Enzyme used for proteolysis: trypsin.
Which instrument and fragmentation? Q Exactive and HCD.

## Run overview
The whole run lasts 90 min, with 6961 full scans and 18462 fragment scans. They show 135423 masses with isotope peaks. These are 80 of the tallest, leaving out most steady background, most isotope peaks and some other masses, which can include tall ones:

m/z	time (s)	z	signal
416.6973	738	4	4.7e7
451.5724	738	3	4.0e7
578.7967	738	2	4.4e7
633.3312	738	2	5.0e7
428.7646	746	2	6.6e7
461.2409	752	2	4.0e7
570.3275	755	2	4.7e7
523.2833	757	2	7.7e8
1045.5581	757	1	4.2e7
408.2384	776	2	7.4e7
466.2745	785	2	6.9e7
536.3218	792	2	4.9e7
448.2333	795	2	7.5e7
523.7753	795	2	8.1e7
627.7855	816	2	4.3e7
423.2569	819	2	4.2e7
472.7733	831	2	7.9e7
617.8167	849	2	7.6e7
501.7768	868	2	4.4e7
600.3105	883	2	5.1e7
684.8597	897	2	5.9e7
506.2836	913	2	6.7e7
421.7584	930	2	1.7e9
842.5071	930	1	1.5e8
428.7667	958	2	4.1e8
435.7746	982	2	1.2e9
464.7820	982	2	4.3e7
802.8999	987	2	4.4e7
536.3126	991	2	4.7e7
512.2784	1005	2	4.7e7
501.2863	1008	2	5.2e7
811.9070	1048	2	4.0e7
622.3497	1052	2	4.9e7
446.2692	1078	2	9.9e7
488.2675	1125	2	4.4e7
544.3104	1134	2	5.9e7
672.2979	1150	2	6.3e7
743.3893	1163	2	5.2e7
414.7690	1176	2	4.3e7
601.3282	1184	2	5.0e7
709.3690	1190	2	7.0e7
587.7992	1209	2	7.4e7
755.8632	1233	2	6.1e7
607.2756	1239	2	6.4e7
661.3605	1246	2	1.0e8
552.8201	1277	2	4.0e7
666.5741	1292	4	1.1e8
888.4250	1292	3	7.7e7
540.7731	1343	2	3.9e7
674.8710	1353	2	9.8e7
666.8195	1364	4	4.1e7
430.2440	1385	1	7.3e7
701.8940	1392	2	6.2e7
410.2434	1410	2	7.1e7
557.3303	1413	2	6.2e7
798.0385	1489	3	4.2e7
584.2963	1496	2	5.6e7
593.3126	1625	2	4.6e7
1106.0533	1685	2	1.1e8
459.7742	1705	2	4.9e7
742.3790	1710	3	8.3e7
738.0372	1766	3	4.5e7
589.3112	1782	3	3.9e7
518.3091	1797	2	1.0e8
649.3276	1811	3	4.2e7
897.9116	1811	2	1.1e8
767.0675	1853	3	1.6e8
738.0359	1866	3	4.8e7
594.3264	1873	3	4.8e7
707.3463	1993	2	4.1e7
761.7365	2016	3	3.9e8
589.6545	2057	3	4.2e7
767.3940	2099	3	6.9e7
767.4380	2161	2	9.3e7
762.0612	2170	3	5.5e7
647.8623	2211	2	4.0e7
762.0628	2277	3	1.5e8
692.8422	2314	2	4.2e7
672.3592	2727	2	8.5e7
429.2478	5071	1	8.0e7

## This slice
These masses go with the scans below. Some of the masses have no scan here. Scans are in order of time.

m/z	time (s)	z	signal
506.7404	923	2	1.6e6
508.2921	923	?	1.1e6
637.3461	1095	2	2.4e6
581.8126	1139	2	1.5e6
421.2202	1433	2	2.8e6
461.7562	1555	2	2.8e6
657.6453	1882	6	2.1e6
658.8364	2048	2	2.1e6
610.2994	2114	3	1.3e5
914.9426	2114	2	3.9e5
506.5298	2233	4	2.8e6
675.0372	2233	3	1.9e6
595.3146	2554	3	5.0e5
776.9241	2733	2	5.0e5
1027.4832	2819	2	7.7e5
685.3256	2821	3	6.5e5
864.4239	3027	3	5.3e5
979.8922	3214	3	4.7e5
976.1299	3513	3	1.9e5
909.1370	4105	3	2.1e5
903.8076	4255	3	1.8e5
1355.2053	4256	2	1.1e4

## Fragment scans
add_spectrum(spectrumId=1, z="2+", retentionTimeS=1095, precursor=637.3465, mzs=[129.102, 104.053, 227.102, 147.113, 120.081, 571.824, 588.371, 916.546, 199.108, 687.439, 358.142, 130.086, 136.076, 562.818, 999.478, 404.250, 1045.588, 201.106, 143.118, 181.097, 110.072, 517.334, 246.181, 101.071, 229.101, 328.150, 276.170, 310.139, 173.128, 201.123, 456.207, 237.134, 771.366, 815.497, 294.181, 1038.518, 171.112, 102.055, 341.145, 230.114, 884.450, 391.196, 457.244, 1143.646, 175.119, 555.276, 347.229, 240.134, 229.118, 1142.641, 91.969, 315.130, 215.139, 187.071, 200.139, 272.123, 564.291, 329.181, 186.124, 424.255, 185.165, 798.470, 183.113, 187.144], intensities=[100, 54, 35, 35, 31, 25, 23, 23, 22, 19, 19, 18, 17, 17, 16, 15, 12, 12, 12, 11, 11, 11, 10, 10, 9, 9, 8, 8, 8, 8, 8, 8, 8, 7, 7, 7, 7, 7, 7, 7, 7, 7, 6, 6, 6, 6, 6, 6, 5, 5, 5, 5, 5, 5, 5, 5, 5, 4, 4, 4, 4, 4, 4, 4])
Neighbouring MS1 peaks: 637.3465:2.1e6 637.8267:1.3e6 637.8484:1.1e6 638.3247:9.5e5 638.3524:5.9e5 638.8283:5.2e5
Labelled peaks: 147.11 y1; 246.18 y2; 347.23 y3; 404.25 y4; 517.33 y5; 588.37 y6; 687.44 y7; 815.50 y8; 916.55 y9; 1045.59 y10; 1142.64 y11; 571.82 y11++; 229.10 b2; 358.14 b3; 129.10 y1-H2O; 130.09 y1-NH3; 798.47 y8-NH3; 562.82 y11-H2O++; 201.11 a2; 143.12 VA-CO internal; 171.11 VA internal; 173.13 TV-CO internal; 183.11 TV-H2O internal; 199.11 PE-CO internal; 201.12 TV internal; 227.10 PE internal; 230.11 TQ internal; 310.14 PET-H2O internal; 328.15 PET internal; 329.18 TQV internal; 456.21 PETQ internal; 555.28 PETQV internal; 101.07 imm(Q); 102.06 imm(E); 104.05 imm(M); 1143.65 y11 M+1
Assignment: MPETQVALGTVK, 0.99
Further peaks fit a co-eluting peptide: FKDLGEQYFK, 2+, precursor 637.83. Ions: 276.17 b2; 294.18 y2; 391.20 b3; 457.24 y3; 771.37 y6; 884.45 y7; 999.48 y8

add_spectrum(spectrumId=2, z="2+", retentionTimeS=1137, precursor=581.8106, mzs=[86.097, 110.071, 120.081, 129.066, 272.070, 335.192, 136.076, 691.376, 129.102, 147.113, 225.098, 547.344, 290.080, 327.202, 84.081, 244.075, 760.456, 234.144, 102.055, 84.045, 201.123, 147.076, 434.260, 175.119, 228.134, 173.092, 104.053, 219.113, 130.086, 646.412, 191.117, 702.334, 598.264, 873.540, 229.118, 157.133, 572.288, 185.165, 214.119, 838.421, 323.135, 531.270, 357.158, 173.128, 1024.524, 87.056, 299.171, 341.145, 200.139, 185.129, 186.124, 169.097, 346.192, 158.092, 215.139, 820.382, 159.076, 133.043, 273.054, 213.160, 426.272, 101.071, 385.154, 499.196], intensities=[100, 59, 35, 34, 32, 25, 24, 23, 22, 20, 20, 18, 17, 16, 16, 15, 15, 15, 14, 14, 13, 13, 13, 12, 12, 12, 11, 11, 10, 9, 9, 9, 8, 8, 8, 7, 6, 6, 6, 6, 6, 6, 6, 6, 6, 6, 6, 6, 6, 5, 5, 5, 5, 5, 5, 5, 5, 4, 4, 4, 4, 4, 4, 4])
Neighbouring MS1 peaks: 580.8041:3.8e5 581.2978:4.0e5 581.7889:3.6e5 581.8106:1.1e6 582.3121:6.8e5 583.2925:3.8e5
Labelled peaks: 147.11 y1; 234.14 y2; 335.19 y3; 434.26 y4; 547.34 y5; 646.41 y6; 760.46 y7; 873.54 y8; 290.08 b2; 129.10 y1-H2O; 130.09 y1-NH3; 272.07 b2-H2O; 385.15 b3-H2O; 499.20 b4-H2O; 598.26 b5-H2O; 102.06 a1; 327.20 INV internal; 426.27 NVLV internal; 84.05 imm(E-H2O); 84.08 imm(K-NH3); 86.10 imm(L/I); 87.06 imm(N); 133.04 imm(C(cam))
Assignment: EC(cam)INVLVTSK, 0.99

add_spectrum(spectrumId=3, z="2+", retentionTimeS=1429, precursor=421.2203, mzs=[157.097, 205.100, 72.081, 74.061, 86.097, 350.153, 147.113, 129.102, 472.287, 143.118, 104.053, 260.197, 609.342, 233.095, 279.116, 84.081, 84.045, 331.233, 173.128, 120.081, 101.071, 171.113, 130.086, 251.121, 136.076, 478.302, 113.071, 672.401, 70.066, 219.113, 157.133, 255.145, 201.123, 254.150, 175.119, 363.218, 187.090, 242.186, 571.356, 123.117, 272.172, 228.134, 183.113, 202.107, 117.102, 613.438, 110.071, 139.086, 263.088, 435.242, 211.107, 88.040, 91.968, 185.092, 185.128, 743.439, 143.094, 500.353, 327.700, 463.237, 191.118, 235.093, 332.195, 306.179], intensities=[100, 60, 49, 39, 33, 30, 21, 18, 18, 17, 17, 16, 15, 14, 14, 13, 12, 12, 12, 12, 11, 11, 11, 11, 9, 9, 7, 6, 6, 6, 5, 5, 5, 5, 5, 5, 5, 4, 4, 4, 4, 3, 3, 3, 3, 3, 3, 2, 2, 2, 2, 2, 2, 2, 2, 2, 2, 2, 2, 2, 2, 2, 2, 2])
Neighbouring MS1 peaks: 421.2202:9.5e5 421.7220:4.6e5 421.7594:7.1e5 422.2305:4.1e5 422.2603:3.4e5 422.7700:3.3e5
Labelled peaks: 147.11 y1; 260.20 y2; 331.23 y3; 478.30 y4; 609.34 y5; 233.10 b2; 129.10 y1-H2O; 130.09 y1-NH3; 242.19 y2-H2O; 74.06 a1; 205.10 a2; 332.20 FAL internal; 350.15 MFA internal; 463.24 MFAL internal; 84.08 imm(K-NH3); 86.10 imm(L/I); 104.05 imm(M); 120.08 imm(F)
Assignment: TMMFALK, 0.98
Further peaks fit a co-eluting peptide: VATVSLPR, 2+, precursor 421.76. Ions: 171.11 b2; 175.12 y1; 272.17 y2; 472.29 y4; 571.36 y5; 672.40 y6; 743.44 y7

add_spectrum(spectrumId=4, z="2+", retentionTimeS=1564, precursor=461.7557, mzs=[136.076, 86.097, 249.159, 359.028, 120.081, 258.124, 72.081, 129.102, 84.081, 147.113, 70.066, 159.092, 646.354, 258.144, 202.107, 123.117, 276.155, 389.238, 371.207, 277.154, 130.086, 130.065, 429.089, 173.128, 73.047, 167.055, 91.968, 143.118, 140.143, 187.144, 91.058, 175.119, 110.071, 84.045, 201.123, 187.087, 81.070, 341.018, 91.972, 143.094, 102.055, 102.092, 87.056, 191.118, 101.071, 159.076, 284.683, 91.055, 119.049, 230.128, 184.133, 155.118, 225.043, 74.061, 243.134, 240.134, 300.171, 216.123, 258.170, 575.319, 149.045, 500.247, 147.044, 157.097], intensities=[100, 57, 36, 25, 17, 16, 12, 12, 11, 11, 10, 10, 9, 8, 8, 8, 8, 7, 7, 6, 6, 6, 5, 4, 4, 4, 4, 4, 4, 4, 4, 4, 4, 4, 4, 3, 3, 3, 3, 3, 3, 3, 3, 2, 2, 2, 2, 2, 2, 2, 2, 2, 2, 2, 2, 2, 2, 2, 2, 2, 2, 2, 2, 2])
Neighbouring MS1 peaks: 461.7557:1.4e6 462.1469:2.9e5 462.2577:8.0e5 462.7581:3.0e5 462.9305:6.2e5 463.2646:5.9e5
Labelled peaks: 147.11 y1; 276.16 y2; 389.24 y3; 575.32 y4; 646.35 y5; 277.15 b2; 129.10 y1-H2O; 130.09 y1-NH3; 258.14 y2-H2O; 249.16 a2; 230.13 AW-CO internal; 243.13 LE internal; 258.12 AW internal; 300.17 WL internal; 371.21 LAW internal; 500.25 AWLE internal; 84.05 imm(E-H2O); 84.08 imm(K-NH3); 86.10 imm(L/I); 102.06 imm(E); 136.08 imm(Y); 159.09 imm(W)
Assignment: YLAWLEK, 0.85 or other, 0.15

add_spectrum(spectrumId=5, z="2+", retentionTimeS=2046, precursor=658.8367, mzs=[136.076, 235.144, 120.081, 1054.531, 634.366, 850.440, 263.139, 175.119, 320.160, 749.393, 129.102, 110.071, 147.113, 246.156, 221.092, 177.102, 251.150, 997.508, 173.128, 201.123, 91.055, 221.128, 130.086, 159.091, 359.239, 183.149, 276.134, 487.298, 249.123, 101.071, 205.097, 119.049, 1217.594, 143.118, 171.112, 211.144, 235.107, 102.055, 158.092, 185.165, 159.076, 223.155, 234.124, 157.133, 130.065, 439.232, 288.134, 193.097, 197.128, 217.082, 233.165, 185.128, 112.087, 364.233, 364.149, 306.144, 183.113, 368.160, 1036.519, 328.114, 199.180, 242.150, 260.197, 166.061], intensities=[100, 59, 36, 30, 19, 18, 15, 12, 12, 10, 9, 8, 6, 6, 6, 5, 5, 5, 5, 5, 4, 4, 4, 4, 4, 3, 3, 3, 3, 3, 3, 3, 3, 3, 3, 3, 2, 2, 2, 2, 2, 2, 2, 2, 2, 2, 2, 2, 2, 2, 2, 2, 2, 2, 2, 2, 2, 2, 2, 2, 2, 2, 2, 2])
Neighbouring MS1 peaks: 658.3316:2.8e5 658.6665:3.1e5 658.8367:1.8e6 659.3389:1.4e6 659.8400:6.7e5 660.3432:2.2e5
Labelled peaks: 175.12 y1; 246.16 y2; 359.24 y3; 487.30 y4; 634.37 y5; 749.39 y6; 850.44 y7; 997.51 y8; 1054.53 y9; 1217.59 y10; 263.14 b2; 320.16 b3; 158.09 y1-NH3; 1036.52 y9-H2O; 235.14 a2; 157.13 IA-CO internal; 177.10 GF-CO internal; 185.13 IA internal; 193.10 YG-CO internal; 205.10 GF internal; 217.08 TD internal; 221.09 YG internal; 221.13 FT-CO internal; 242.15 QI internal; 249.12 FT internal; 276.13 FQ internal; 288.13 GFT-H2O internal; 306.14 GFT internal; 364.15 FTD internal; 368.16 YGF internal; 101.07 imm(Q); 112.09 imm(R-NH3); 120.08 imm(F); 136.08 imm(Y)
Assignment: VYGFTDFQIAR, 0.99

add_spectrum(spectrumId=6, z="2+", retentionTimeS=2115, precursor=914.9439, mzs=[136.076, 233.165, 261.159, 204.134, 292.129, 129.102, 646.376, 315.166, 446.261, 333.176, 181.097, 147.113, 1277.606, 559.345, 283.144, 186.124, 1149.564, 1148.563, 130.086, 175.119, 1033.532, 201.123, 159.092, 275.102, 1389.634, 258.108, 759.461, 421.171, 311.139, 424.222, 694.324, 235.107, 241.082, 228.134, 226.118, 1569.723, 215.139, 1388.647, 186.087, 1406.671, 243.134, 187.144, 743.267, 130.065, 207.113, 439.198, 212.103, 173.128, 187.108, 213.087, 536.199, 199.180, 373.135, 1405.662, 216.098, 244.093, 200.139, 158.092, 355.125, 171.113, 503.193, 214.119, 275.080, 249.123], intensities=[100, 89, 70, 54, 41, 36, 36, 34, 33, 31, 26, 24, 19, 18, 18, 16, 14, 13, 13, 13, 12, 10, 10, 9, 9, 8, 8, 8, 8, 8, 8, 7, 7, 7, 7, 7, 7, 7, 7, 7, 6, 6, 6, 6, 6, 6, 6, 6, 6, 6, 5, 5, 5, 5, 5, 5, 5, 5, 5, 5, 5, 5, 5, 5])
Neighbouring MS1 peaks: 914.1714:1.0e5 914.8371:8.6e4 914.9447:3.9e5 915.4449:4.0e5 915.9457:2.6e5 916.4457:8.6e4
Labelled peaks: 147.11 y1; 204.13 y2; 333.18 y3; 446.26 y4; 559.35 y5; 646.38 y6; 759.46 y7; 1033.53 y9; 1148.56 y10; 1277.61 y11; 1405.66 y12; 261.16 b2; 424.22 b3; 129.10 y1-H2O; 130.09 y1-NH3; 186.12 y2-H2O; 187.11 y2-NH3; 315.17 y3-H2O; 1388.65 y12-NH3; 694.32 y12-H2O++; 233.17 a2; 173.13 LS-CO internal; 200.14 NL-CO internal; 201.12 LS internal; 215.14 LE-CO internal; 228.13 NL internal; 243.13 LE internal; 258.11 QE internal; 275.08 C(cam)N internal; 283.14 FY-CO internal; 292.13 YQ internal; 311.14 FY internal; 355.13 QED-H2O internal; 373.14 QED internal; 421.17 YQE internal; 439.20 FYQ internal; 503.19 DC(cam)NL internal; 536.20 YQED internal; 136.08 imm(Y); 1149.56 y10 M+1; 1406.67 y12 M+1
Assignment: IFYQEDC(cam)NLSLLEGK, 0.99

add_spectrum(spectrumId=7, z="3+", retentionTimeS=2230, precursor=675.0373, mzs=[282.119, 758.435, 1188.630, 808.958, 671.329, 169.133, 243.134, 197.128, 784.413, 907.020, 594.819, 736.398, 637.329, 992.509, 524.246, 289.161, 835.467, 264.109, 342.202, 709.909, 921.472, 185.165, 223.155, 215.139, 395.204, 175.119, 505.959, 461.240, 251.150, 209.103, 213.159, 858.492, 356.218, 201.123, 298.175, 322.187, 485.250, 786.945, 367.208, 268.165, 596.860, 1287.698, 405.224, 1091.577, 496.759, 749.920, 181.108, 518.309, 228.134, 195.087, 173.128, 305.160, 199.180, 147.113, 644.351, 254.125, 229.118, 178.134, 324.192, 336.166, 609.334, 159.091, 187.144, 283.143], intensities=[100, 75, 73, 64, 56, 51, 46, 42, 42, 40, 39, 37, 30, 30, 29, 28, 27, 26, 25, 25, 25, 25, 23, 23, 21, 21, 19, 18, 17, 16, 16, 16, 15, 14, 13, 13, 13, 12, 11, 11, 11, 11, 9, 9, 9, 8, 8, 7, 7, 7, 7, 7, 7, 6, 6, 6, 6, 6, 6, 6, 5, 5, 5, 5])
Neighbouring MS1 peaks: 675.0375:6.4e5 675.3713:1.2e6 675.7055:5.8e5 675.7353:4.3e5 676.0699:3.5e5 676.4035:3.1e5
Labelled peaks: 175.12 y1; 322.19 y2; 485.25 y3; 671.33 y4; 336.17 y4++; 784.41 y5; 921.47 y6; 461.24 y6++; 992.51 y7; 496.76 y7++; 1091.58 y8; 1188.63 y9; 594.82 y9++; 1287.70 y10; 644.35 y10++; 282.12 b3; 395.20 b4; 524.25 b5; 637.33 b6; 736.40 b7; 835.47 b8; 305.16 y2-NH3; 264.11 b3-H2O; 254.13 a3; 367.21 a4; 609.33 a6; 169.13 VP-CO internal; 181.11 AH-CO internal; 185.17 LV-CO internal; 195.09 GH internal; 197.13 VP internal; 209.10 AH internal; 213.16 LV internal; 215.14 IE-CO internal; 223.16 HI-CO internal; 243.13 IE internal; 251.15 HI internal; 268.17 PVA internal; 324.19 ELV-H2O internal; 342.20 ELV internal; 356.22 IEL internal; 405.22 PVAH internal; 518.31 PVAHI internal; 159.09 imm(W)
Assignment: SGHIELVVPVAHIWYFR, 0.99

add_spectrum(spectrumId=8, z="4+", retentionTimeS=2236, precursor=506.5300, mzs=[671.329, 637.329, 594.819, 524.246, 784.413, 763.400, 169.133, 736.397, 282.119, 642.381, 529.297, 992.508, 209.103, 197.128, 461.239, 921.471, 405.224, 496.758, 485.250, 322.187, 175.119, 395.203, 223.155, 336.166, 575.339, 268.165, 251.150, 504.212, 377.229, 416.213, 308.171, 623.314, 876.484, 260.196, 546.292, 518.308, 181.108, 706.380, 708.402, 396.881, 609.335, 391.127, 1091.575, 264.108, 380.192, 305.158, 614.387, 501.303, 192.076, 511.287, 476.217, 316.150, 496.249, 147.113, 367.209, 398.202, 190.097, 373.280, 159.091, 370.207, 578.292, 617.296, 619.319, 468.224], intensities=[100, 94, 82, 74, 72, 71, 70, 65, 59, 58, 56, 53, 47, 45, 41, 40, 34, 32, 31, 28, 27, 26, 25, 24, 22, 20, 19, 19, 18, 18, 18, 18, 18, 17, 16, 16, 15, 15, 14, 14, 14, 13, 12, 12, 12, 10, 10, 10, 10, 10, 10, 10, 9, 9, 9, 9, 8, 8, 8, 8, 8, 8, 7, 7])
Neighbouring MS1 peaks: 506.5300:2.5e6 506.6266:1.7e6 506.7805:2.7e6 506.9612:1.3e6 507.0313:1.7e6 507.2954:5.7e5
Same neutral mass as scan 7, at another charge and at about the same time. Shared peaks include that scan's y4++, y5, y6, y6++, y7, y7++, y8 and y9++.
Labelled peaks: 175.12 y1; 322.19 y2; 485.25 y3; 671.33 y4; 336.17 y4++; 784.41 y5; 921.47 y6; 461.24 y6++; 992.51 y7; 496.76 y7++; 1091.58 y8; 546.29 y8++; 594.82 y9++; 396.88 y9+++; 282.12 b3; 395.20 b4; 524.25 b5; 637.33 b6; 736.40 b7; 305.16 y2-NH3; 468.22 y3-NH3; 264.11 b3-H2O; 619.32 b6-H2O; 367.21 a4; 496.25 a5; 609.34 a6; 708.40 a7; 169.13 VP-CO internal; 181.11 AH-CO internal; 197.13 VP internal; 209.10 AH internal; 223.16 HI-CO internal; 251.15 HI internal; 268.17 PVA internal; 308.17 GHI internal; 380.19 HIE internal; 405.22 PVAH internal; 518.31 PVAHI internal; 159.09 imm(W)
Assignment: SGHIELVVPVAHIWYFR, 0.99

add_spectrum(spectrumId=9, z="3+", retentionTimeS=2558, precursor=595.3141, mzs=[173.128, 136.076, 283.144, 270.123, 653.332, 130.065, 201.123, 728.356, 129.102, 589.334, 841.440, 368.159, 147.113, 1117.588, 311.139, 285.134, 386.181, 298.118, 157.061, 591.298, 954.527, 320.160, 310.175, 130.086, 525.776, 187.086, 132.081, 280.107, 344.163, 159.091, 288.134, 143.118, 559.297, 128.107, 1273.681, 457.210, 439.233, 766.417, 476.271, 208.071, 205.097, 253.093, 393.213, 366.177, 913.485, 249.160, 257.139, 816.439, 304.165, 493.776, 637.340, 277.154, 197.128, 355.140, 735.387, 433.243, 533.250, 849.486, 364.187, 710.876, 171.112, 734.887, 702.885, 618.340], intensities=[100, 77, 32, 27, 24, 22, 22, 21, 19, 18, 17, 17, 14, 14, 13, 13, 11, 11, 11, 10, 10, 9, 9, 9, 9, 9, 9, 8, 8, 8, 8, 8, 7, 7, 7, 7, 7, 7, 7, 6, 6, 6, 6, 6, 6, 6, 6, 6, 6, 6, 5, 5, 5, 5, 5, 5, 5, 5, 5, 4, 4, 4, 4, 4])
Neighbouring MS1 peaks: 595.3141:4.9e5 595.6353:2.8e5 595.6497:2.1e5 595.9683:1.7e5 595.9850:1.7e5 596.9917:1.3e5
Labelled peaks: 147.11 y1; 476.27 y4; 591.30 y5; 728.36 y6; 841.44 y7; 954.53 y8; 1117.59 y9; 559.30 y9++; 1273.68 y11; 637.34 y11++; 710.88 y12++; 201.12 b2; 364.19 b3; 129.10 y1-H2O; 130.09 y1-NH3; 173.13 a2; 205.10 FG internal; 249.16 IY-CO internal; 253.09 HD internal; 277.15 IY internal; 283.14 YF-CO internal; 304.17 FGV internal; 311.14 YF internal; 320.16 GVY internal; 366.18 IHD internal; 368.16 YFG internal; 433.24 GVYL internal; 136.08 imm(Y)
Assignment: SIYFGVYLIHDLSEK, 0.99

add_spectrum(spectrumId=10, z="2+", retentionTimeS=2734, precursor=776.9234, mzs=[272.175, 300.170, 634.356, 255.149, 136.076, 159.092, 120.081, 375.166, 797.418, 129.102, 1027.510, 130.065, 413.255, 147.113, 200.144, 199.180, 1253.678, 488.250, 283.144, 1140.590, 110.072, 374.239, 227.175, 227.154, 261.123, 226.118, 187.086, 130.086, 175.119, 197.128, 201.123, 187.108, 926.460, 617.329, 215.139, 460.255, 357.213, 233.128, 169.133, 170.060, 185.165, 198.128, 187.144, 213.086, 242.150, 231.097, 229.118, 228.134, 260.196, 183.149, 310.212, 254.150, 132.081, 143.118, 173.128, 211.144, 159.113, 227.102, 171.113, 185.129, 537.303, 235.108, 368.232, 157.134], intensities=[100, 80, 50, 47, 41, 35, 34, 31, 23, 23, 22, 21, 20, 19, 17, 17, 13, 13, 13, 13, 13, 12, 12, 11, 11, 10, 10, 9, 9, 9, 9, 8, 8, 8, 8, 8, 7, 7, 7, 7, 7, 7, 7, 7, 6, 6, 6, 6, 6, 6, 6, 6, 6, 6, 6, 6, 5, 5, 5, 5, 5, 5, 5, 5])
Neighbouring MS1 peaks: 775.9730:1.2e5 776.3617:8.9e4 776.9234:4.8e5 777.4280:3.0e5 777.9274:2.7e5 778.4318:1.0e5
Labelled peaks: 147.11 y1; 260.20 y2; 374.24 y3; 537.30 y4; 634.36 y5; 797.42 y6; 926.46 y7; 1027.51 y8; 1140.59 y9; 1253.68 y10; 300.17 b2; 413.26 b3; 129.10 y1-H2O; 130.09 y1-NH3; 357.21 y3-NH3; 617.33 y5-NH3; 272.18 a2; 187.14 LT-CO internal; 197.13 LT-H2O internal; 199.18 LL-CO internal; 213.09 TE-H2O internal; 215.14 LT internal; 227.18 LL internal; 228.13 NI internal; 231.10 TE internal; 233.13 YP-CO internal; 261.12 YP internal; 375.17 PYN internal; 488.25 PYNI internal; 136.08 imm(Y); 159.09 imm(W)
Assignment: WLLLTEYPYNIK, 0.99

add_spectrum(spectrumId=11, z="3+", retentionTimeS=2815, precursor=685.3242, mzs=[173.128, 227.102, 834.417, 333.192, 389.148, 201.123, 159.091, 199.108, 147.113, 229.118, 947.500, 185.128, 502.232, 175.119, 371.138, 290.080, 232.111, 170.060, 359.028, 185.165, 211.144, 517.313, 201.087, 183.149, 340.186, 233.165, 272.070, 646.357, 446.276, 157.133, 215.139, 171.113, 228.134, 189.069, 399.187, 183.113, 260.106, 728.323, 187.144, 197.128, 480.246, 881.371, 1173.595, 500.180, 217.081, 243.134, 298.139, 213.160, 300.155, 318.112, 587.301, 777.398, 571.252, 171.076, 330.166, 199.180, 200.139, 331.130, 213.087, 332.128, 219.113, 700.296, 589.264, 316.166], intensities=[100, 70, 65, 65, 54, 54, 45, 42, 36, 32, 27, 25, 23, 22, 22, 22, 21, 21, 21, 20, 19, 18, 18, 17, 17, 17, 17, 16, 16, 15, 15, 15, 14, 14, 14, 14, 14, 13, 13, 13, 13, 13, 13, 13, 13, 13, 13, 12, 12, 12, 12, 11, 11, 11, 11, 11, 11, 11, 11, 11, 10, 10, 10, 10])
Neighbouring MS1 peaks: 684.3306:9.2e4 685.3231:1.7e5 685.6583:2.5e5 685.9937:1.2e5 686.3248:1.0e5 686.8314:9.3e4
Labelled peaks: 147.11 y1; 333.19 y2; 446.28 y3; 517.31 y4; 646.36 y5; 777.40 y6; 834.42 y7; 947.50 y8; 1173.60 y10; 587.30 y10++; 201.12 b2; 330.17 b3; 589.26 b5; 881.37 b7; 316.17 y2-NH3; 183.11 b2-H2O; 571.25 b5-H2O; 700.30 b6-H2O; 173.13 a2; 157.13 AI-CO internal; 171.11 LG internal; 185.13 AI internal; 189.07 GM internal; 199.11 PE-CO internal; 201.09 EA internal; 215.14 IE-CO internal; 227.10 PE internal; 229.12 VE internal; 232.11 C(cam)V-CO internal; 243.13 IE internal; 260.11 C(cam)V internal; 272.07 EC(cam)-H2O internal; 290.08 EC(cam) internal; 300.16 ELG internal; 318.11 GME internal; 332.13 MEA internal; 340.19 PEL internal; 371.14 EC(cam)V-H2O internal; 389.15 EC(cam)V internal; 502.23 IEC(cam)V internal; 159.09 imm(W)
Assignment: SIEC(cam)VEYPELGMEAIWK, 0.99

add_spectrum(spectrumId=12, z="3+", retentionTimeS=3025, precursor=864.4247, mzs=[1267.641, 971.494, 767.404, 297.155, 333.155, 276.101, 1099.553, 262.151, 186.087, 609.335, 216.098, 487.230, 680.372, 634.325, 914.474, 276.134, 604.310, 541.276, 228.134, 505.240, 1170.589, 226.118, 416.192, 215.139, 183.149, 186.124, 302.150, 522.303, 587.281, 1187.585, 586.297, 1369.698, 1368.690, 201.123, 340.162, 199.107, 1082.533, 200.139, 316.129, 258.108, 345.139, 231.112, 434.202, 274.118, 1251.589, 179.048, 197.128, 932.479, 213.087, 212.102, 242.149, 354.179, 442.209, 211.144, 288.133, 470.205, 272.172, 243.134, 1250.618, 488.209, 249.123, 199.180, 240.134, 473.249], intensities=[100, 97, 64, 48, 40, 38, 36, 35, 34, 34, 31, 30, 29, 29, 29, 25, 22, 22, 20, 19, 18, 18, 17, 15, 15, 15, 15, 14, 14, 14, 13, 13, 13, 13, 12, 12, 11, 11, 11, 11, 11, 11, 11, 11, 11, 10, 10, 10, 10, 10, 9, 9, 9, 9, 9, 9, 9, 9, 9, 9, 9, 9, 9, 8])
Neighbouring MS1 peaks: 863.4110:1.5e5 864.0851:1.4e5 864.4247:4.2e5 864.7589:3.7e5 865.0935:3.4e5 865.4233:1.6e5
Labelled peaks: 262.15 y2; 522.30 y4; 609.34 y5; 680.37 y6; 767.40 y7; 914.47 y8; 971.49 y9; 1099.55 y10; 1170.59 y11; 1267.64 y12; 634.33 y12++; 1368.69 y13; 186.09 b2; 333.16 b3; 434.20 b4; 505.24 b5; 604.31 b6; 1082.53 y10-NH3; 541.28 y10-H2O++; 1250.62 y12-NH3; 316.13 b3-NH3; 416.19 b4-H2O; 487.23 b5-H2O; 488.21 b5-NH3; 586.30 b6-H2O; 587.28 b6-NH3; 199.11 TP internal; 201.12 LS internal; 216.10 QS internal; 231.11 FT-H2O internal; 249.12 FT internal; 258.11 QE internal; 276.13 FQ internal; 297.16 PAQ internal; 345.14 SQE internal; 354.18 PAQG internal; 1369.70 y13 M+1
Assignment: NAFTAVFQSQETPAQGFSASFLSR, 0.99

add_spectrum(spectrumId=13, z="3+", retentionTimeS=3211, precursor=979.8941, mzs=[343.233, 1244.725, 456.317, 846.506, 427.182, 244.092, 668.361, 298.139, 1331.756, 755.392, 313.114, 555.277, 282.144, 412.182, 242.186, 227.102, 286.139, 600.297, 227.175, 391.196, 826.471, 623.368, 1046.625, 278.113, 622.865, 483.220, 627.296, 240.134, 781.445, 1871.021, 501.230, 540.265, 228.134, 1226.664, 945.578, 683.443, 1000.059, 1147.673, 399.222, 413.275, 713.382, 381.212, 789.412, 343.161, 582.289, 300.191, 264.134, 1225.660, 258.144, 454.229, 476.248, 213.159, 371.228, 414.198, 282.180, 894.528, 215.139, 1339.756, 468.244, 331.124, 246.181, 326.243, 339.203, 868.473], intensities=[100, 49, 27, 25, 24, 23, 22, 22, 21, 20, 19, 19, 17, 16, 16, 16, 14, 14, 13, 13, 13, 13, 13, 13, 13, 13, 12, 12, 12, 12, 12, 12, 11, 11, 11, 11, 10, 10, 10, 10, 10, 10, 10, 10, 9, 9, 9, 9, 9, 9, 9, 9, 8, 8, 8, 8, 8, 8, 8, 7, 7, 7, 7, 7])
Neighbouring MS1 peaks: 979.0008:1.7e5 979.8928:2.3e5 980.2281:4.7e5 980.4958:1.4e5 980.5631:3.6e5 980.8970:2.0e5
Labelled peaks: 246.18 y2; 343.23 y3; 456.32 y4; 683.44 y6; 846.51 y7; 945.58 y8; 1046.63 y9; 1147.67 y10; 1244.73 y11; 622.87 y11++; 1331.76 y12; 1871.02 y17; 1000.06 y18++; 286.14 b3; 414.20 b4; 501.23 b5; 600.30 b6; 713.38 b7; 826.47 b8; 483.22 b5-H2O; 582.29 b6-H2O; 258.14 a3; 213.16 VL internal; 227.10 PE internal; 227.18 LL internal; 228.13 NL internal; 242.19 LK internal; 244.09 DQ internal; 278.11 YN internal; 282.18 SVL-H2O internal; 298.14 PEA internal; 300.19 SVL internal; 313.11 DQS-H2O internal; 326.24 VLL internal; 331.12 DQS internal; 343.16 VDQ internal; 391.20 YNL internal; 399.22 LSPT internal; 413.28 SVLL internal; 427.18 PEAE internal; 540.27 PEAEL internal; 627.30 PEAELS internal; 623.37 y11++ M+1
Assignment: AVDQSVLLLKPEAELSPTTVYNLLPVK, 0.99

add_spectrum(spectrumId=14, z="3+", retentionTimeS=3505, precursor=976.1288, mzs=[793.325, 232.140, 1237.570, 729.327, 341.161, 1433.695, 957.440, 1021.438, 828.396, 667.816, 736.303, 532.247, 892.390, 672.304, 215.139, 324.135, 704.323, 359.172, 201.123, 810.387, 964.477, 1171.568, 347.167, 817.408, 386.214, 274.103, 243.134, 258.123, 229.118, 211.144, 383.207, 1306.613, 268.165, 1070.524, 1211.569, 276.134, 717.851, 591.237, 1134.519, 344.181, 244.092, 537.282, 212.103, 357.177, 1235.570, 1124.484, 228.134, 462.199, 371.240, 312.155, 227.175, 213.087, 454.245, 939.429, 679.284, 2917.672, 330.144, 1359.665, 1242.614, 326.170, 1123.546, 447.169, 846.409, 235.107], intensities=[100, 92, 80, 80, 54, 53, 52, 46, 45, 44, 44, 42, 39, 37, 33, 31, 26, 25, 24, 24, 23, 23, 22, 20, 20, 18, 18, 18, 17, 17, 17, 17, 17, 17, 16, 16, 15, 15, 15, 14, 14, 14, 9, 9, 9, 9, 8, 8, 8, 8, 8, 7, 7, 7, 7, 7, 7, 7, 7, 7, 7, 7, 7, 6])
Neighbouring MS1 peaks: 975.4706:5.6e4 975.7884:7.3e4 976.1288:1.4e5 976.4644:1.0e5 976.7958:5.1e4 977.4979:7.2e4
Labelled peaks: 232.14 y2; 347.17 y3; 532.25 y5; 679.28 y6; 736.30 y7; 793.33 y8; 892.39 y9; 1021.44 y10; 1134.52 y11; 1235.57 y12; 1306.61 y13; 211.14 b2; 704.32 b6; 817.41 b7; 964.48 b8; 1237.57 b11; 1433.70 b13; 330.14 y3-NH3; 672.30 y7-CH4SO; 729.33 y8-CH4SO; 828.40 y9-CH4SO; 957.44 y10-CH4SO; 1070.52 y11-CH4SO; 1171.57 y12-CH4SO; 1242.61 y13-CH4SO; 201.12 EV-CO internal; 213.09 DP internal; 215.14 TL internal; 229.12 EV internal; 243.13 EL internal; 244.09 NE internal; 258.12 WA internal; 274.10 TGD internal; 312.16 DPV internal; 326.17 TLE-H2O internal; 341.16 WAT-H2O internal; 344.18 TLE internal; 357.18 NEL internal; 359.17 WAT internal; 383.21 PVW internal; 454.25 PVWA internal; 462.20 PSYN internal; 591.24 PSYNE internal
Assignment: IPSYNELFTGDPVWATLEVGGM(ox)GQDGR picked at isotope +1, 0.99

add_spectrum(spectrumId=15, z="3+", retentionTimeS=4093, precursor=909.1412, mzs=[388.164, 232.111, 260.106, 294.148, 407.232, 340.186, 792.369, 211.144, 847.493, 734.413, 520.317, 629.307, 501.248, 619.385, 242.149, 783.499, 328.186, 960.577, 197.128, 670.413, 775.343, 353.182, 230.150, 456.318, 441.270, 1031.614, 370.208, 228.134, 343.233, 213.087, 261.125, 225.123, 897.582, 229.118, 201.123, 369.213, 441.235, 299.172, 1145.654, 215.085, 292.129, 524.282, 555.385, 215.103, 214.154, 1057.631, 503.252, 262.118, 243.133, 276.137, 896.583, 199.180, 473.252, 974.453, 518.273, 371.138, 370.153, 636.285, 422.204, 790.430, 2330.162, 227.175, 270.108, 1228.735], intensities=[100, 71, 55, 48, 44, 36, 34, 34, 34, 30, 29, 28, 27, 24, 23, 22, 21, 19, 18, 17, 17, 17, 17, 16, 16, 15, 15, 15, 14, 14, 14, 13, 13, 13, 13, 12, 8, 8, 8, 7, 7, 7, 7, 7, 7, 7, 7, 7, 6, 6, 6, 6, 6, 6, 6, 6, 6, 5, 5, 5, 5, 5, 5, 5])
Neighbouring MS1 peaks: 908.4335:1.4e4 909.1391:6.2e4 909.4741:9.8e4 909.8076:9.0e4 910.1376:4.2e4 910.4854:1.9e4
Labelled peaks: 294.15 y2; 407.23 y3; 520.32 y4; 619.39 y5; 734.41 y6; 847.49 y7; 960.58 y8; 1031.61 y9; 1145.65 y10; 260.11 b2; 388.16 b3; 501.25 b4; 629.31 b5; 792.37 b6; 230.15 y2-CH4SO; 276.14 y2-H2O; 343.23 y3-CH4SO; 456.32 y4-CH4SO; 555.39 y5-CH4SO; 670.41 y6-CH4SO; 783.50 y7-CH4SO; 896.58 y8-CH4SO; 1228.74 y11-CH4SO; 370.15 b3-H2O; 371.14 b3-NH3; 775.34 b6-NH3; 232.11 a2; 473.25 a4; 199.18 LI-CO internal; 201.12 ID-CO internal; 211.14 PI internal; 214.15 QI-CO internal; 215.10 DV internal; 225.12 IE-H2O internal; 227.18 LI internal; 228.13 VQ internal; 229.12 ID internal; 242.15 QI internal; 243.13 IE internal; 261.13 YP internal; 262.12 FN internal; 292.13 QY internal; 299.17 NAL internal; 328.19 IDV internal; 340.19 PIE internal; 370.21 QIQ internal; 441.24 PIET internal; 441.27 LIDV internal; 503.25 YPIE internal
Assignment: C(cam)VQIQYPIETGSGFNALIDVLLM(ox)K, 0.99

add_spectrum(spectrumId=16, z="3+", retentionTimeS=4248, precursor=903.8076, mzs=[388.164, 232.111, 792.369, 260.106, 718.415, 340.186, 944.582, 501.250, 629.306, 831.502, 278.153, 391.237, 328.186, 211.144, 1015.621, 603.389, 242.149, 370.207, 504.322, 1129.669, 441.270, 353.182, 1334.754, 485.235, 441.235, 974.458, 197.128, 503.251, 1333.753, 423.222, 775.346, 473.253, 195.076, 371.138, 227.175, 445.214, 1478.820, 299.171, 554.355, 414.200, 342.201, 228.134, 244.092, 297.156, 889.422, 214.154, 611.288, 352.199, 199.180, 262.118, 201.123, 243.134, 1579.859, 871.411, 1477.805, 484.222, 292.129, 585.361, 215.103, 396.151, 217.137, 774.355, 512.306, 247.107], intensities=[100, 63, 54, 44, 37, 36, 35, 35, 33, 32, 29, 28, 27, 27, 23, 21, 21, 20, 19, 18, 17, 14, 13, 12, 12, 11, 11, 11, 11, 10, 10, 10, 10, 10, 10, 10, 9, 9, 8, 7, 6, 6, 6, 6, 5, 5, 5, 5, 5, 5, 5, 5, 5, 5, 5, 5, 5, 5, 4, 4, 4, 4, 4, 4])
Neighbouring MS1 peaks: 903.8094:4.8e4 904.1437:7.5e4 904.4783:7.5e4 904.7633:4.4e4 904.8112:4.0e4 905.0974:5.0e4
Against scan 15, this peptide measures about 16.00 Da lighter. Recurring here: scan 15's b2, b3, b4, b5 and b6. Moved by the same mass: that scan's y2 to 278.15, y3 to 391.24, y4 to 504.32, y5 to 603.39, y6 to 718.42.
Labelled peaks: 278.15 y2; 391.24 y3; 504.32 y4; 603.39 y5; 718.42 y6; 831.50 y7; 944.58 y8; 1015.62 y9; 1129.67 y10; 1333.75 y12; 1477.81 y14; 260.11 b2; 388.16 b3; 501.25 b4; 629.31 b5; 792.37 b6; 889.42 b7; 371.14 b3-NH3; 484.22 b4-NH3; 774.36 b6-H2O; 775.35 b6-NH3; 871.41 b7-H2O; 232.11 a2; 473.25 a4; 199.18 LI-CO internal; 211.14 PI internal; 214.15 QI-CO internal; 215.10 DV internal; 227.18 LI internal; 228.13 VQ internal; 242.15 QI internal; 243.13 IE internal; 262.12 FN internal; 292.13 QY internal; 299.17 NAL internal; 328.19 IDV internal; 340.19 PIE internal; 342.20 LID internal; 370.21 QIQ internal; 441.24 PIET internal; 441.27 LIDV internal; 503.25 YPIE internal; 1334.75 y12 M+1
Assignment: C(cam)VQIQYPIETGSGFNALIDVLLMK, 0.99

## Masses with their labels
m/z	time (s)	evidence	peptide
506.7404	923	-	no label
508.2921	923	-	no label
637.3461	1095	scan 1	MPETQVALGTVK
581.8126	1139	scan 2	EC(cam)INVLVTSK
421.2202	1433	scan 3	TMMFALK
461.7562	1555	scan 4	YLAWLEK
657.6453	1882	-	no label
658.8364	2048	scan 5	VYGFTDFQIAR
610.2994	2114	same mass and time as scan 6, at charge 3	IFYQEDC(cam)NLSLLEGK
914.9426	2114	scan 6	IFYQEDC(cam)NLSLLEGK
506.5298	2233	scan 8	SGHIELVVPVAHIWYFR
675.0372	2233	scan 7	SGHIELVVPVAHIWYFR
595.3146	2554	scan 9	SIYFGVYLIHDLSEK
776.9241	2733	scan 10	WLLLTEYPYNIK
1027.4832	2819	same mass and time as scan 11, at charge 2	SIEC(cam)VEYPELGMEAIWK
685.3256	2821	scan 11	SIEC(cam)VEYPELGMEAIWK
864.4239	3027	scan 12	NAFTAVFQSQETPAQGFSASFLSR
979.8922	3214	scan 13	AVDQSVLLLKPEAELSPTTVYNLLPVK
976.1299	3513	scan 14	IPSYNELFTGDPVWATLEVGGM(ox)GQDGR picked at isotope +1
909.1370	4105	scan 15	C(cam)VQIQYPIETGSGFNALIDVLLM(ox)K
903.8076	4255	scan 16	C(cam)VQIQYPIETGSGFNALIDVLLMK
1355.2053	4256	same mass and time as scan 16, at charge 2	C(cam)VQIQYPIETGSGFNALIDVLLMK